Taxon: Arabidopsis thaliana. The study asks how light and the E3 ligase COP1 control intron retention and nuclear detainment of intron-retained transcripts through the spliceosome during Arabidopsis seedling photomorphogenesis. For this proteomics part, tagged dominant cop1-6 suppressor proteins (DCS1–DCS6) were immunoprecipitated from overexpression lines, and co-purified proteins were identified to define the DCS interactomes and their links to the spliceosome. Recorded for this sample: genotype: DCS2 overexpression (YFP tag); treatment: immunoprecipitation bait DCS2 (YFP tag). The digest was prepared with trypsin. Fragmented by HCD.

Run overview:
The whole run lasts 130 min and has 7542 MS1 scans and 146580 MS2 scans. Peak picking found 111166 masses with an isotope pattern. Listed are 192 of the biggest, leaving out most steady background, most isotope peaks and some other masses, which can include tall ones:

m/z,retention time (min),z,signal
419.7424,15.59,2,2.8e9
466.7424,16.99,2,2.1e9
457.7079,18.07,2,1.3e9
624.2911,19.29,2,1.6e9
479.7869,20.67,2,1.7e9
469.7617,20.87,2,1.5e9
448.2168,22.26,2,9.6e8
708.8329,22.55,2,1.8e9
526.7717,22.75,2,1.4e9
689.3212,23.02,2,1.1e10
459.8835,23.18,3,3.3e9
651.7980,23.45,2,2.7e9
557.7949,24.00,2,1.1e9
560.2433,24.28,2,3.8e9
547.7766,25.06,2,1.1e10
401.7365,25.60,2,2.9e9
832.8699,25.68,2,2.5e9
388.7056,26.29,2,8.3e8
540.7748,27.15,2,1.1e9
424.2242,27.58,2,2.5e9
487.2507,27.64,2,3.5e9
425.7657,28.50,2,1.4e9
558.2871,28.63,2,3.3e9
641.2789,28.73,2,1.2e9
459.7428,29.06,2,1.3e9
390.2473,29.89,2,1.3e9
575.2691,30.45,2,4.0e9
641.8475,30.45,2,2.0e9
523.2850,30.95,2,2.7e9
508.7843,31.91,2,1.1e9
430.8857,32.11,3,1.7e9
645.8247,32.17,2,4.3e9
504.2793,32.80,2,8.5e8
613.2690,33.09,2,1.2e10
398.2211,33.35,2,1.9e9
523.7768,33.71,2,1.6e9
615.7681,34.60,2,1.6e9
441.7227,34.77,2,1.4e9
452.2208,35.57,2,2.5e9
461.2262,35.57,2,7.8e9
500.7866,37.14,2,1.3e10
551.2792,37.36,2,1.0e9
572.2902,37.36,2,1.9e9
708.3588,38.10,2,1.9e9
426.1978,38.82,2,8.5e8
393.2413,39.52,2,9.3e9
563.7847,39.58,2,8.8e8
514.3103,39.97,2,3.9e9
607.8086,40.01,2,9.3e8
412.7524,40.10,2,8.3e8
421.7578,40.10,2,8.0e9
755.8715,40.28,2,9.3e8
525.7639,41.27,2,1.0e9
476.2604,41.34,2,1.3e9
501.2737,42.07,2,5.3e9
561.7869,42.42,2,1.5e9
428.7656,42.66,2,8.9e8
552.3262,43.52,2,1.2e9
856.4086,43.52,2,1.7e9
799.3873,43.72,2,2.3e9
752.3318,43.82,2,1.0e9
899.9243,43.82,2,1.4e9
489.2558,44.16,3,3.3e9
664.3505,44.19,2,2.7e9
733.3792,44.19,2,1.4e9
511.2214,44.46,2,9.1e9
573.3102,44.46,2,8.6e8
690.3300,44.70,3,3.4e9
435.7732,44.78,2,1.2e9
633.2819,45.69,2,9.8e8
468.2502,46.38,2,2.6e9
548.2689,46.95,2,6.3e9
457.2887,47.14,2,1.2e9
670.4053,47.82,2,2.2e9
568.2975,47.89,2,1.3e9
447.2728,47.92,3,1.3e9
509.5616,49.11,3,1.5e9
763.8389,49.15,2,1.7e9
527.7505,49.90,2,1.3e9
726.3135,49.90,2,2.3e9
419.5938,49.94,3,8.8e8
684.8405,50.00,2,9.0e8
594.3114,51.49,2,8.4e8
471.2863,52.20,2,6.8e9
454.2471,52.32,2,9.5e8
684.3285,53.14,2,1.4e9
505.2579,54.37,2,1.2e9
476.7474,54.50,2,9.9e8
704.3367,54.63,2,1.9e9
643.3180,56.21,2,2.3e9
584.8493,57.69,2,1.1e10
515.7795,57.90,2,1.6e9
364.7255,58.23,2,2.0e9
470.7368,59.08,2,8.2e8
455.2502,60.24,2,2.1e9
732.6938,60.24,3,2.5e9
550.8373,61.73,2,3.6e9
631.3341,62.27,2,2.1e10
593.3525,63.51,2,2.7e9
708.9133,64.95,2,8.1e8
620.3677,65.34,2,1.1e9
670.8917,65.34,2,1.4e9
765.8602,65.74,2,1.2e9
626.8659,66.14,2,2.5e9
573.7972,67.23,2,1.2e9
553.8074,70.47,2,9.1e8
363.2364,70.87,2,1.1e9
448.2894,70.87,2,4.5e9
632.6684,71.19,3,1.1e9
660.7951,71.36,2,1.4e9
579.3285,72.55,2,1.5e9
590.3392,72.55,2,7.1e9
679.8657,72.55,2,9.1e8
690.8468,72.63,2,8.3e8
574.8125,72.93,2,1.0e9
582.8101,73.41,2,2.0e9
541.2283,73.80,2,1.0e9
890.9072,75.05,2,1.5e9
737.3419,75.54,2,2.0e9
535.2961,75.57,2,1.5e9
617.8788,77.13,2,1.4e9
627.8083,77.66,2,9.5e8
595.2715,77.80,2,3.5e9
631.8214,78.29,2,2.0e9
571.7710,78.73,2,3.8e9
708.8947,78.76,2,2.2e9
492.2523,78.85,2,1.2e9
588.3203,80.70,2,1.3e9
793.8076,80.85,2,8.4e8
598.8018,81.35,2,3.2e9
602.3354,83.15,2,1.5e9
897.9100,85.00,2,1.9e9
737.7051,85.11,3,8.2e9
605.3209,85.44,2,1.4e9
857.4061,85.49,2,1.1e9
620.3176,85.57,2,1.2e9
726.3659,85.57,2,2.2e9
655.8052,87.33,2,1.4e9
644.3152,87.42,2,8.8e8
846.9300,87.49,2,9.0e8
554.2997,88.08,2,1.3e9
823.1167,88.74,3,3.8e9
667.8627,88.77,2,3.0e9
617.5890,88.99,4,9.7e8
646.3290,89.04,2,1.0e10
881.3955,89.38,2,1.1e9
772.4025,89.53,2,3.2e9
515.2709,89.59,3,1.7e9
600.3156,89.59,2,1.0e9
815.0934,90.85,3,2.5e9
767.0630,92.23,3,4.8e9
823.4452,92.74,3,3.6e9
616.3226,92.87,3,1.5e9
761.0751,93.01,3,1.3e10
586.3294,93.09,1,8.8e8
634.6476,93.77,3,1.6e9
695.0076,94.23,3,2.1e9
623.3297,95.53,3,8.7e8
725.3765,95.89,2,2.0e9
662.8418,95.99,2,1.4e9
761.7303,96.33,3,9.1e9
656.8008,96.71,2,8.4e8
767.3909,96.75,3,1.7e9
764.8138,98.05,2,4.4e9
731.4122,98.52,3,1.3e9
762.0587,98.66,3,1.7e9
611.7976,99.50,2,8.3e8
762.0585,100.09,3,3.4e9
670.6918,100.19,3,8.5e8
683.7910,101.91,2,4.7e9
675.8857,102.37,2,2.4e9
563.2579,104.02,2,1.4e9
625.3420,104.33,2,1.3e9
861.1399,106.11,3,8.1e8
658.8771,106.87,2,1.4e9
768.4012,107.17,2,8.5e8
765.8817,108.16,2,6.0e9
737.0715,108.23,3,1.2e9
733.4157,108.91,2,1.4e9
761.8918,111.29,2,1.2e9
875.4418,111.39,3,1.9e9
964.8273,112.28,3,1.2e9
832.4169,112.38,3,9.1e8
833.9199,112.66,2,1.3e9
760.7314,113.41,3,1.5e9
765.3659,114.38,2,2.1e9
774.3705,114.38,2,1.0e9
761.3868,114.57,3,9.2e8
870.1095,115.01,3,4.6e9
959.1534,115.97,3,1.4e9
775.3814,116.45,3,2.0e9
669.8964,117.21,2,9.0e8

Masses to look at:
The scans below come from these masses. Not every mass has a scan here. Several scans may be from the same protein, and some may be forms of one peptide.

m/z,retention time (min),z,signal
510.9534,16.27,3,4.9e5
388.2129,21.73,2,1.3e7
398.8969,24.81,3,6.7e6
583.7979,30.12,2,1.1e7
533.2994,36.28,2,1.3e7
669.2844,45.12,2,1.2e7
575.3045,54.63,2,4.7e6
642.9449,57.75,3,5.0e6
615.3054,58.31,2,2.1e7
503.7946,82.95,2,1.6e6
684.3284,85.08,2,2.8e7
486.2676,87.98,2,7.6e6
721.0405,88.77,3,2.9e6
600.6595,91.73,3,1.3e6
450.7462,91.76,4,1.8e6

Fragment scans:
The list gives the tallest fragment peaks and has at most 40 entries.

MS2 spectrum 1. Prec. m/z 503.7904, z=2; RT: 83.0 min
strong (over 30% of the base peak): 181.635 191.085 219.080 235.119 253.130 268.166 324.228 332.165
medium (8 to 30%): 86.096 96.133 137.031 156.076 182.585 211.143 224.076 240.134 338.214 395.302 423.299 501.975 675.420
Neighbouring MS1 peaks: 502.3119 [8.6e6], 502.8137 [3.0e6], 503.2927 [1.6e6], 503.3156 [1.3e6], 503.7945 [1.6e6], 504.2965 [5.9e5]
Sequences that fit:
1. M(ox)AIPLLVPH	0.99
Protein: Trans-cinnamate 4-monooxygenase (CYP73A5, P92994)
Explained peaks: {"253.130": "y2", "332.165": "b3", "219.080": "b2", "191.085": "a2", "235.119": "y2-H2O", "324.228": "IPL internal", "268.166": "b3-CH4SO", "86.096": "imm L/I", "675.420": "y6", "423.299": "PLLV internal", "156.076": "y1", "211.143": "IP internal", "338.214": "y6++"}

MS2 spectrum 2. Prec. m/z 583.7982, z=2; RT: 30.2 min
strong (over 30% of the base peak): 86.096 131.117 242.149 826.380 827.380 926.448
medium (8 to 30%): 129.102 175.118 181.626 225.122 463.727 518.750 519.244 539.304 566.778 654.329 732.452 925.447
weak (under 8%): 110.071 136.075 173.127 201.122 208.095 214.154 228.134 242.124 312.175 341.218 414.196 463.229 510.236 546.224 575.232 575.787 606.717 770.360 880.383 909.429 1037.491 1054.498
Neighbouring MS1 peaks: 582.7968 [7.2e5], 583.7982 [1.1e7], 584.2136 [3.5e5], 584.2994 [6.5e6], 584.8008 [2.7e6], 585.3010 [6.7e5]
Sequences that fit:
1. LQVGDDLNHR	0.99
Protein: Trans-cinnamate 4-monooxygenase (CYP73A5, P92994)
Explained peaks: {"242.149": "b2", "826.380": "y7", "86.096": "imm L/I", "925.447": "y8", "225.122": "b2-NH3", "175.118": "y1", "518.750": "y9-NH3++", "539.304": "y4", "654.329": "y5", "110.071": "imm H", "463.229": "y8++", "214.154": "a2", "341.218": "b3", "312.175": "y2", "228.134": "QV internal"}

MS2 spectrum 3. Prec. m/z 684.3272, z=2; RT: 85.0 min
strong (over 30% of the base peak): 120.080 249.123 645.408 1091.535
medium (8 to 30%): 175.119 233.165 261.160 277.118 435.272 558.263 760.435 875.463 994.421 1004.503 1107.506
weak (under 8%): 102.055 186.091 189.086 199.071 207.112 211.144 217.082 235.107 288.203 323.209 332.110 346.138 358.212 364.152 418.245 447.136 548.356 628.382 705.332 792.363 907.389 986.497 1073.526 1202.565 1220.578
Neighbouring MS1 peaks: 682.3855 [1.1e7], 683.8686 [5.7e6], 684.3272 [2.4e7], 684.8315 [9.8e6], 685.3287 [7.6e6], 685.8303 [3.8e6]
Sequences that fit:
1. FESEDDPLFLR	0.99
Protein: Trans-cinnamate 4-monooxygenase (CYP73A5, P92994)
Explained peaks: {"645.408": "y5", "1091.535": "y9", "120.080": "imm F", "249.123": "a2", "277.118": "b2", "875.463": "y7", "760.435": "y6", "233.165": "LF-CO internal", "261.160": "LF internal", "1004.503": "y8", "175.119": "y1", "435.272": "y3", "1220.578": "y10", "288.203": "y2", "217.082": "ES internal", "189.086": "ES-CO internal", "102.055": "imm E", "364.152": "b3", "1202.565": "y10-H2O", "346.138": "b3-H2O", "447.136": "SEDD internal", "548.356": "y4", "199.071": "ES-H2O internal", "1073.526": "y9-H2O", "211.144": "PL internal", "323.209": "y5++", "986.497": "y8-H2O", "418.245": "y3-NH3", "332.110": "SED internal", "358.212": "PLF internal", "628.382": "y5-NH3"}

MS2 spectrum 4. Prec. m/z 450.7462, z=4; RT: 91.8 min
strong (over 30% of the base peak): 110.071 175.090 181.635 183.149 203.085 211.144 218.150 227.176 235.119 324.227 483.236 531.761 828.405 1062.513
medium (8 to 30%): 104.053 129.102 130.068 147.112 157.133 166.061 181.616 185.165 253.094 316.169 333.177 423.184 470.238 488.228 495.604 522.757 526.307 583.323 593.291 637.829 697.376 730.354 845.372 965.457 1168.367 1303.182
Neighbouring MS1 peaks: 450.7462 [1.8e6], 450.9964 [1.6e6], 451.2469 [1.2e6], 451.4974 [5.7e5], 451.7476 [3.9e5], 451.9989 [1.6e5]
Sequences that fit:
1. MAIPLLVPHMNLHDAK	0.99
Protein: Trans-cinnamate 4-monooxygenase (CYP73A5, P92994)
Explained peaks: {"531.761": "y9++", "183.149": "IP-CO internal", "175.090": "a2", "203.085": "b2", "218.150": "y2", "1062.513": "y9", "211.144": "IP internal", "483.236": "y8++", "828.405": "y7", "324.227": "IPL internal", "235.119": "PH internal", "227.176": "LL internal", "110.071": "imm H", "129.102": "y1-H2O", "522.757": "y9-H2O++", "965.457": "y8", "147.112": "y1", "104.053": "imm M", "593.291": "PHMNL internal", "526.307": "b5", "470.238": "y4", "495.604": "y13+++", "316.169": "b3", "583.323": "y5", "333.177": "y3", "253.094": "HD internal", "637.829": "y11++"}

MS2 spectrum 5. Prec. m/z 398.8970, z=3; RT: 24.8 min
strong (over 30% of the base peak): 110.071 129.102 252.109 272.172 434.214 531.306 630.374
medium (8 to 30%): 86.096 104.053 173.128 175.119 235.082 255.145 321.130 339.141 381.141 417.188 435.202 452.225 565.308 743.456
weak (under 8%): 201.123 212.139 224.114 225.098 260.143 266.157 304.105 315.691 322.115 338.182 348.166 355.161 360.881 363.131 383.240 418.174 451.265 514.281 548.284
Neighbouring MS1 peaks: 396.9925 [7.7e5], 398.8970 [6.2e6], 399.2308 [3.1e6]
Sequences that fit:
1. NHSIIVMKPR	0.99
Protein: Trans-cinnamate 4-monooxygenase (CYP73A5, P92994)
Explained peaks: {"531.306": "y4", "272.172": "y2", "630.374": "y5", "434.214": "b4-H2O", "252.109": "b2", "110.071": "imm H", "452.225": "b4", "86.096": "imm L/I", "175.119": "y1", "339.141": "b3", "255.145": "y2-NH3", "235.082": "b2-NH3", "565.308": "b5", "321.130": "b3-H2O", "173.128": "SI-CO internal", "743.456": "y6", "435.202": "b4-NH3", "104.053": "imm M", "548.284": "b5-NH3", "322.115": "b3-NH3", "201.123": "SI internal", "514.281": "y4-NH3", "451.265": "HSII internal", "260.143": "MK internal", "338.182": "HSI internal", "266.157": "y4++", "224.114": "a2", "383.240": "y3-NH3", "360.881": "y9+++", "315.691": "y5++", "225.098": "HS internal"}

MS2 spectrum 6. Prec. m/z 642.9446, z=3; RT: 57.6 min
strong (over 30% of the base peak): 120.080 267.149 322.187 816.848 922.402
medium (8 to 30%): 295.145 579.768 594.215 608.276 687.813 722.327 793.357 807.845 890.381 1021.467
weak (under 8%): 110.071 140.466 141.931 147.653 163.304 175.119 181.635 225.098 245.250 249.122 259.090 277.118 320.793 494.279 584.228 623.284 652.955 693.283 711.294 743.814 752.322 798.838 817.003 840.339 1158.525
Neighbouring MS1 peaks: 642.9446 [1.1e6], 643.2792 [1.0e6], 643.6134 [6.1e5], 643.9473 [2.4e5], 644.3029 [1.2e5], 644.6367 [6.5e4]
Sequences that fit:
1. FFEEESHVEANGNDFR	0.99
Protein: Trans-cinnamate 4-monooxygenase (CYP73A5, P92994)
Explained peaks: {"120.080": "imm F", "267.149": "a2", "816.848": "y14++", "922.402": "y8", "322.187": "y2", "1021.467": "y9", "890.381": "y15++", "807.845": "y14-H2O++", "793.357": "y7", "295.145": "b2", "579.768": "y10++", "687.813": "y12++", "722.327": "y6", "608.276": "y5", "623.284": "y11++", "752.322": "y13++", "743.814": "y13-NH3++", "1158.525": "y10", "225.098": "SH internal", "110.071": "imm H", "249.122": "FE-CO internal", "277.118": "FE internal", "175.119": "y1"}

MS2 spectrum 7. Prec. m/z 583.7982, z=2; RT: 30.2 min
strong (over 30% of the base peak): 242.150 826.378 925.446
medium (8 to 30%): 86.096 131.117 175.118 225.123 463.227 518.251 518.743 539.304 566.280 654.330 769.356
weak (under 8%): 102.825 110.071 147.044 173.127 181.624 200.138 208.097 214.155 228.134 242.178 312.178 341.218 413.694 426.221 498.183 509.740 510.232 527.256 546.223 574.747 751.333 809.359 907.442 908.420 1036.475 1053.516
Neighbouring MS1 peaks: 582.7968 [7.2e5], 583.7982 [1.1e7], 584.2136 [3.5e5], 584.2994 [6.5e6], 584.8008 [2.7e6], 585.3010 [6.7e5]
Same precursor as scan 2 and at about the same time. Recurring here: that scan's b3, y1, y2, y4, y5, y7, y8 and y8++.
Sequences that fit:
1. LQVGDDLNHR	0.99
Protein: Trans-cinnamate 4-monooxygenase (CYP73A5, P92994)
Explained peaks: {"925.446": "y8", "826.378": "y7", "242.150": "b2", "86.096": "imm L/I", "654.330": "y5", "539.304": "y4", "518.743": "y9-NH3++", "225.123": "b2-NH3", "518.251": "y9-H2O++", "175.118": "y1", "769.356": "y6", "463.227": "y8++", "312.178": "y2", "1036.475": "y9-NH3", "413.694": "y7++", "908.420": "y8-NH3", "426.221": "y3", "214.155": "a2", "200.138": "QV-CO internal", "341.218": "b3", "110.071": "imm H", "809.359": "y7-NH3", "527.256": "y9++", "907.442": "y8-H2O", "228.134": "QV internal"}

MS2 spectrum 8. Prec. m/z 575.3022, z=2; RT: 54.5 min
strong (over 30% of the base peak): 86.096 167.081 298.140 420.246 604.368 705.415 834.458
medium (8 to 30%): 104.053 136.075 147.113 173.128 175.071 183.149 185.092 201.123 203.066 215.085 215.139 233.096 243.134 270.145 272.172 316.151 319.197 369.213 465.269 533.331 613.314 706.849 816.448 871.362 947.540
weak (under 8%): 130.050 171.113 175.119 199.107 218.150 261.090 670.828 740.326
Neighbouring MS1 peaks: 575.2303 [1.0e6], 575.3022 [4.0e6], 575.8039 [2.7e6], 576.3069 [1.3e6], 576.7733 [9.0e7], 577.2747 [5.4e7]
Sequences that fit:
1. DSLETAITTAK	0.99
Protein: Cyclase-associated protein 1 (CAP1, O65902)
Explained peaks: {"705.415": "y7", "834.458": "y8", "86.096": "imm L/I", "420.246": "y4", "298.140": "b3-H2O", "604.368": "y6", "203.066": "b2", "816.448": "y8-H2O", "175.071": "a2", "533.331": "y5", "319.197": "y3", "243.134": "LE internal", "947.540": "y9", "215.139": "IT internal", "316.151": "b3", "147.113": "y1", "465.269": "y9-H2O++", "201.123": "y2-NH3", "218.150": "y2"}

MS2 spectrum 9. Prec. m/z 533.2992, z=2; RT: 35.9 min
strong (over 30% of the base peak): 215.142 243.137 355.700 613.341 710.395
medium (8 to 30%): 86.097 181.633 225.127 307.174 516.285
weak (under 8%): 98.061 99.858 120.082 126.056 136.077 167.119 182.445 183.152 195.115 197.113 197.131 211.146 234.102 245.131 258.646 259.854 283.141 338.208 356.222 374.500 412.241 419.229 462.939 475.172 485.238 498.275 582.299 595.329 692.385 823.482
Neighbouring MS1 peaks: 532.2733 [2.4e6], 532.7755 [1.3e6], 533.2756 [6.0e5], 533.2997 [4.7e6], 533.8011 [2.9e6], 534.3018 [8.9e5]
Sequences that fit:
1. ELLPPPGQSK	0.99
Protein: Trans-cinnamate 4-monooxygenase (CYP73A5, P92994)
Explained peaks: {"710.395": "y7", "355.700": "y7++", "613.341": "y6", "243.137": "b2", "215.142": "a2", "86.097": "imm L/I", "516.285": "y5", "307.174": "y6++", "225.127": "b2-H2O", "356.222": "b3", "823.482": "y8", "195.115": "PP internal", "692.385": "y7-H2O", "183.152": "LP-CO internal", "338.208": "b3-H2O", "595.329": "y6-H2O", "258.646": "y5++", "211.146": "LP internal", "498.275": "y5-H2O", "419.229": "y4", "167.119": "PP-CO internal", "412.241": "y8++"}

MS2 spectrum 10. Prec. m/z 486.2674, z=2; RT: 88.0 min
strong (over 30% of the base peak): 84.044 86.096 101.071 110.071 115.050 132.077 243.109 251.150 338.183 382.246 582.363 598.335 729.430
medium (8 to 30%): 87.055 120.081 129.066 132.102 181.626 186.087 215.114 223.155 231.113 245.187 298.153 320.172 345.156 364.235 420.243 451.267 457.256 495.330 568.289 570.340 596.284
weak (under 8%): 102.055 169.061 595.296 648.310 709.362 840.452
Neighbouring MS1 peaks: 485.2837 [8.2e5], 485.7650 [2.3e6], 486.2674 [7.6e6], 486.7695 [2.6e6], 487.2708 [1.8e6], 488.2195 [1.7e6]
Sequences that fit:
1. GGQFSLHIL	0.99
Protein: Trans-cinnamate 4-monooxygenase (CYP73A5, P92994)
Explained peaks: {"101.071": "imm Q", "86.096": "imm L/I", "115.050": "b2", "338.183": "SLH internal", "110.071": "imm H", "251.150": "LH internal", "382.246": "y3", "84.044": "imm Q-NH3", "582.363": "y5", "243.109": "b3", "729.430": "y6", "451.267": "SLHI internal", "87.055": "a2", "223.155": "LH-CO internal", "186.087": "GQ internal", "120.081": "imm F", "420.243": "y7-H2O++", "495.330": "y4", "215.114": "a3", "364.235": "y3-H2O", "320.172": "SLH-H2O internal", "132.102": "y1", "245.187": "y2"}

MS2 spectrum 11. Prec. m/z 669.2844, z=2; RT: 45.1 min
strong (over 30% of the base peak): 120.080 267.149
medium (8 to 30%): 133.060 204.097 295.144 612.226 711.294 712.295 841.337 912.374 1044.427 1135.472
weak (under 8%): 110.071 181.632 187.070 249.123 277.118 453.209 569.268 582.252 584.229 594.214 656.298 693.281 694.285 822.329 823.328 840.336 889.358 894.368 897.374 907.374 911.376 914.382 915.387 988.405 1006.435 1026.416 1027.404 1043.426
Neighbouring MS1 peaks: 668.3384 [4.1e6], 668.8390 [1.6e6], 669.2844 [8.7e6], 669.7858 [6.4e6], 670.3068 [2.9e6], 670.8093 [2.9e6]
Compared with scan 6, this peptide measures about 589.26 Da lighter. Shared peaks include scan 6's b2. Shifted by that mass: that scan's y7 to 204.097 (y2 here), y10 to 569.268 (y5 here).
Sequences that fit:
1. FFEEESHVEAN	0.99
Protein: Trans-cinnamate 4-monooxygenase (CYP73A5, P92994)
Explained peaks: {"120.080": "imm F", "267.149": "a2", "133.060": "y1", "295.144": "b2", "204.097": "y2", "187.070": "y2-NH3", "277.118": "FE internal", "1043.426": "y9", "110.071": "imm H", "453.209": "ESHV internal", "249.123": "FE-CO internal", "914.382": "y8", "569.268": "y5", "656.298": "y6"}

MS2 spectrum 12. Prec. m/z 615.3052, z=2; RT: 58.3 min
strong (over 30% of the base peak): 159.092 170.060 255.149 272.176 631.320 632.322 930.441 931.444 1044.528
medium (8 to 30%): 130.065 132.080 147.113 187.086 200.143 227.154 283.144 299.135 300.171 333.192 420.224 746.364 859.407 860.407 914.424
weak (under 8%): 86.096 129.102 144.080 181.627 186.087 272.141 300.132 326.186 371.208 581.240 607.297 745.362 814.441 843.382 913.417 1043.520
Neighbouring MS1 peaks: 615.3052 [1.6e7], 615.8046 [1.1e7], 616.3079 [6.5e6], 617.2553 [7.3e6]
Sequences that fit:
1. WLANNPNSWK	0.99
Protein: Trans-cinnamate 4-monooxygenase (CYP73A5, P92994)
Explained peaks: {"272.176": "a2", "159.092": "imm W", "930.441": "y8", "631.320": "y5", "300.171": "b2", "859.407": "y7", "420.224": "y3", "333.192": "y2", "147.113": "y1", "299.135": "PNS internal", "745.362": "y6", "1043.520": "y9", "86.096": "imm L/I", "371.208": "b3", "913.417": "y8-NH3", "300.132": "ANN internal", "186.087": "AN internal", "129.102": "y1-H2O"}

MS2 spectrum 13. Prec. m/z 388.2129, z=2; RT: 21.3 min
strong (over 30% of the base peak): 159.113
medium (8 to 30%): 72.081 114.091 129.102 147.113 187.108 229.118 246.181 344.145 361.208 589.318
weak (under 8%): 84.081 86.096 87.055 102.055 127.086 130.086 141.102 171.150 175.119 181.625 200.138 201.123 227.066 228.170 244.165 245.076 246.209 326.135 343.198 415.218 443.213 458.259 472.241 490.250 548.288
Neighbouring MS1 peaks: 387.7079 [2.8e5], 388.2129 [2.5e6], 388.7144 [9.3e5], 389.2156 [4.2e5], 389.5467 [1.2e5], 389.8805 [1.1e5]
Sequences that fit:
1. SVVEDVK	0.99
Protein: Trans-cinnamate 4-monooxygenase (CYP73A5, P92994)
Explained peaks: {"159.113": "a2", "344.145": "VED internal", "246.181": "y2", "72.081": "imm V", "589.318": "y5", "147.113": "y1", "187.108": "b2", "129.102": "y1-H2O", "361.208": "y3", "229.118": "VE internal", "490.250": "y4", "130.086": "y1-NH3", "84.081": "imm K-NH3", "201.123": "VE-CO internal", "245.076": "ED internal", "415.218": "b4", "228.170": "y2-H2O", "472.241": "y4-H2O", "443.213": "VVED internal", "326.135": "VED-H2O internal", "227.066": "ED-H2O internal", "102.055": "imm E", "343.198": "y3-H2O"}

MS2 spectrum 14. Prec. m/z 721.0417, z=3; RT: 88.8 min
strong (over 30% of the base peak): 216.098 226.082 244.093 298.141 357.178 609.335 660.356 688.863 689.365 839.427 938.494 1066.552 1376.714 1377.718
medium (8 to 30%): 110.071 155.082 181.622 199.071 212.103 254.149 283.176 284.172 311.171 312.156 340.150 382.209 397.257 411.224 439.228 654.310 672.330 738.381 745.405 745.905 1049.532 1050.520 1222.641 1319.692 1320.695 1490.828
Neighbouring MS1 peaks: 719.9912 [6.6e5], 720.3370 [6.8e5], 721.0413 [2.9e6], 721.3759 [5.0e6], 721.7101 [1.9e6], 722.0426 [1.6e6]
Sequences that fit:
1. NELDTVLGPGVQVTEPDLHK	0.50
2. NEIDTVLGPGVQVTEPDLHK	0.50
Protein: Trans-cinnamate 4-monooxygenase (CYP73A5, P92994)
Explained peaks, assuming the first: {"244.093": "b2", "839.427": "y7", "609.335": "y5", "216.098": "a2", "660.356": "y12++", "938.494": "y8", "357.178": "b3", "1066.552": "y9", "689.365": "y13++ 13C", "226.082": "b2-H2O", "688.863": "y13++", "1377.718": "y13 13C", "1376.714": "y13", "1320.695": "y12 13C", "284.172": "y2", "1049.532": "y9-NH3", "1319.692": "y12", "397.257": "y3", "745.905": "y14++ 13C", "382.209": "PGVQ internal", "745.405": "y14++", "654.310": "b6-H2O", "738.381": "y6", "311.171": "GPGV internal", "212.103": "GPG internal", "1222.641": "y11", "254.149": "PGV internal", "110.071": "imm H", "340.150": "b3-NH3", "155.082": "GP internal"}

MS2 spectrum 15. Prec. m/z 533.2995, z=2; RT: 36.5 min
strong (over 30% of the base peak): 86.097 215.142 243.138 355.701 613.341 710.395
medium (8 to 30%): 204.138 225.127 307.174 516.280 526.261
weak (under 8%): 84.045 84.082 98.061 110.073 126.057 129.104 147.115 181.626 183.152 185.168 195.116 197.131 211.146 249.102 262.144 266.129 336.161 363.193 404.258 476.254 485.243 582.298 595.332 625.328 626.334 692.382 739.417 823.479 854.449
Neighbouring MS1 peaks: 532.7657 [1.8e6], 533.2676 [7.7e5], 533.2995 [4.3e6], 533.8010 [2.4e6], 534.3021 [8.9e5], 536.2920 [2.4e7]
The same precursor as scan 9. Shared peaks include that scan's b2, y6, y6++, y7, y7++ and y8.
Sequences that fit:
1. ELLPPPGQSK	0.99
Protein: Trans-cinnamate 4-monooxygenase (CYP73A5, P92994)
Explained peaks: {"710.395": "y7", "355.701": "y7++", "613.341": "y6", "243.138": "b2", "215.142": "a2", "86.097": "imm L/I", "307.174": "y6++", "225.127": "b2-H2O", "129.104": "y1-H2O", "823.479": "y8", "147.115": "y1", "692.382": "y7-H2O", "84.045": "imm E-H2O", "195.116": "PP internal", "183.152": "LP-CO internal", "84.082": "imm K-NH3", "595.332": "y6-H2O", "211.146": "LP internal"}

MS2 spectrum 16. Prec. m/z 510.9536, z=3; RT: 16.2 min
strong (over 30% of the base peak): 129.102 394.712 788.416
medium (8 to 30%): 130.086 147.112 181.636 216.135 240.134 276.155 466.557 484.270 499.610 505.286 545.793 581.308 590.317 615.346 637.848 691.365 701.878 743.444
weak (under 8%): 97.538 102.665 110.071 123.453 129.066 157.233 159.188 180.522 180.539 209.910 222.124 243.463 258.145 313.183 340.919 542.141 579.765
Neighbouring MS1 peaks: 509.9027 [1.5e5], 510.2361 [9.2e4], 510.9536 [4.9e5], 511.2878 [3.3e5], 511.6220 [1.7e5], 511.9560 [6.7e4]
Sequences that fit:
1. KQIASSKPTGSEGLK	0.99
Protein: Trans-cinnamate 4-monooxygenase (CYP73A5, P92994)
Explained peaks: {"129.102": "y1-H2O", "788.416": "y8", "394.712": "y8++", "691.365": "y7", "147.112": "y1", "590.317": "y6", "240.134": "b2-NH3", "637.848": "y13++", "130.086": "y1-NH3", "743.444": "b7", "216.135": "SK internal", "505.286": "p-NH3+++", "615.346": "b6", "545.793": "y11++", "581.308": "y12++", "701.878": "y14++", "258.145": "y5-H2O++"}

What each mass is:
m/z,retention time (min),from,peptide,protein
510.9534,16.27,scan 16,KQIASSKPTGSEGLK,CYP73A5
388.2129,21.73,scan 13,SVVEDVK,CYP73A5
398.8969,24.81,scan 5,NHSIIVMKPR,CYP73A5
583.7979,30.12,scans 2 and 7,LQVGDDLNHR,CYP73A5
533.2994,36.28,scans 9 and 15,ELLPPPGQSK,CYP73A5
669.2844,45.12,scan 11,FFEEESHVEAN,CYP73A5
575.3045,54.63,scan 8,DSLETAITTAK,CAP1
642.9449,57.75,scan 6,FFEEESHVEANGNDFR,CYP73A5
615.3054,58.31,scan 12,WLANNPNSWK,CYP73A5
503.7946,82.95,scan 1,M(ox)AIPLLVPH,CYP73A5
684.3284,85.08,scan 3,FESEDDPLFLR,CYP73A5
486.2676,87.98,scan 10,GGQFSLHIL,CYP73A5
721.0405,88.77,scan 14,NELDTVLGPGVQVTEPDLHK (I or L uncertain),CYP73A5
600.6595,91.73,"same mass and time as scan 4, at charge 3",MAIPLLVPHMNLHDAK,CYP73A5
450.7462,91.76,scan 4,MAIPLLVPHMNLHDAK,CYP73A5

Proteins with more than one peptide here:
- Scans 1, 2, 3, 4, 5, 6, 7, 9, 10, 11, 12, 13, 14, 15 and 16: 13 peptides of Trans-cinnamate 4-monooxygenase (CYP73A5, P92994). These scans cover residues 47-56, 156-162, 195-205, 262-276, 334-353, 369-384, 402-411, 421-436, 469-478 and 485-503 of its 505 residues.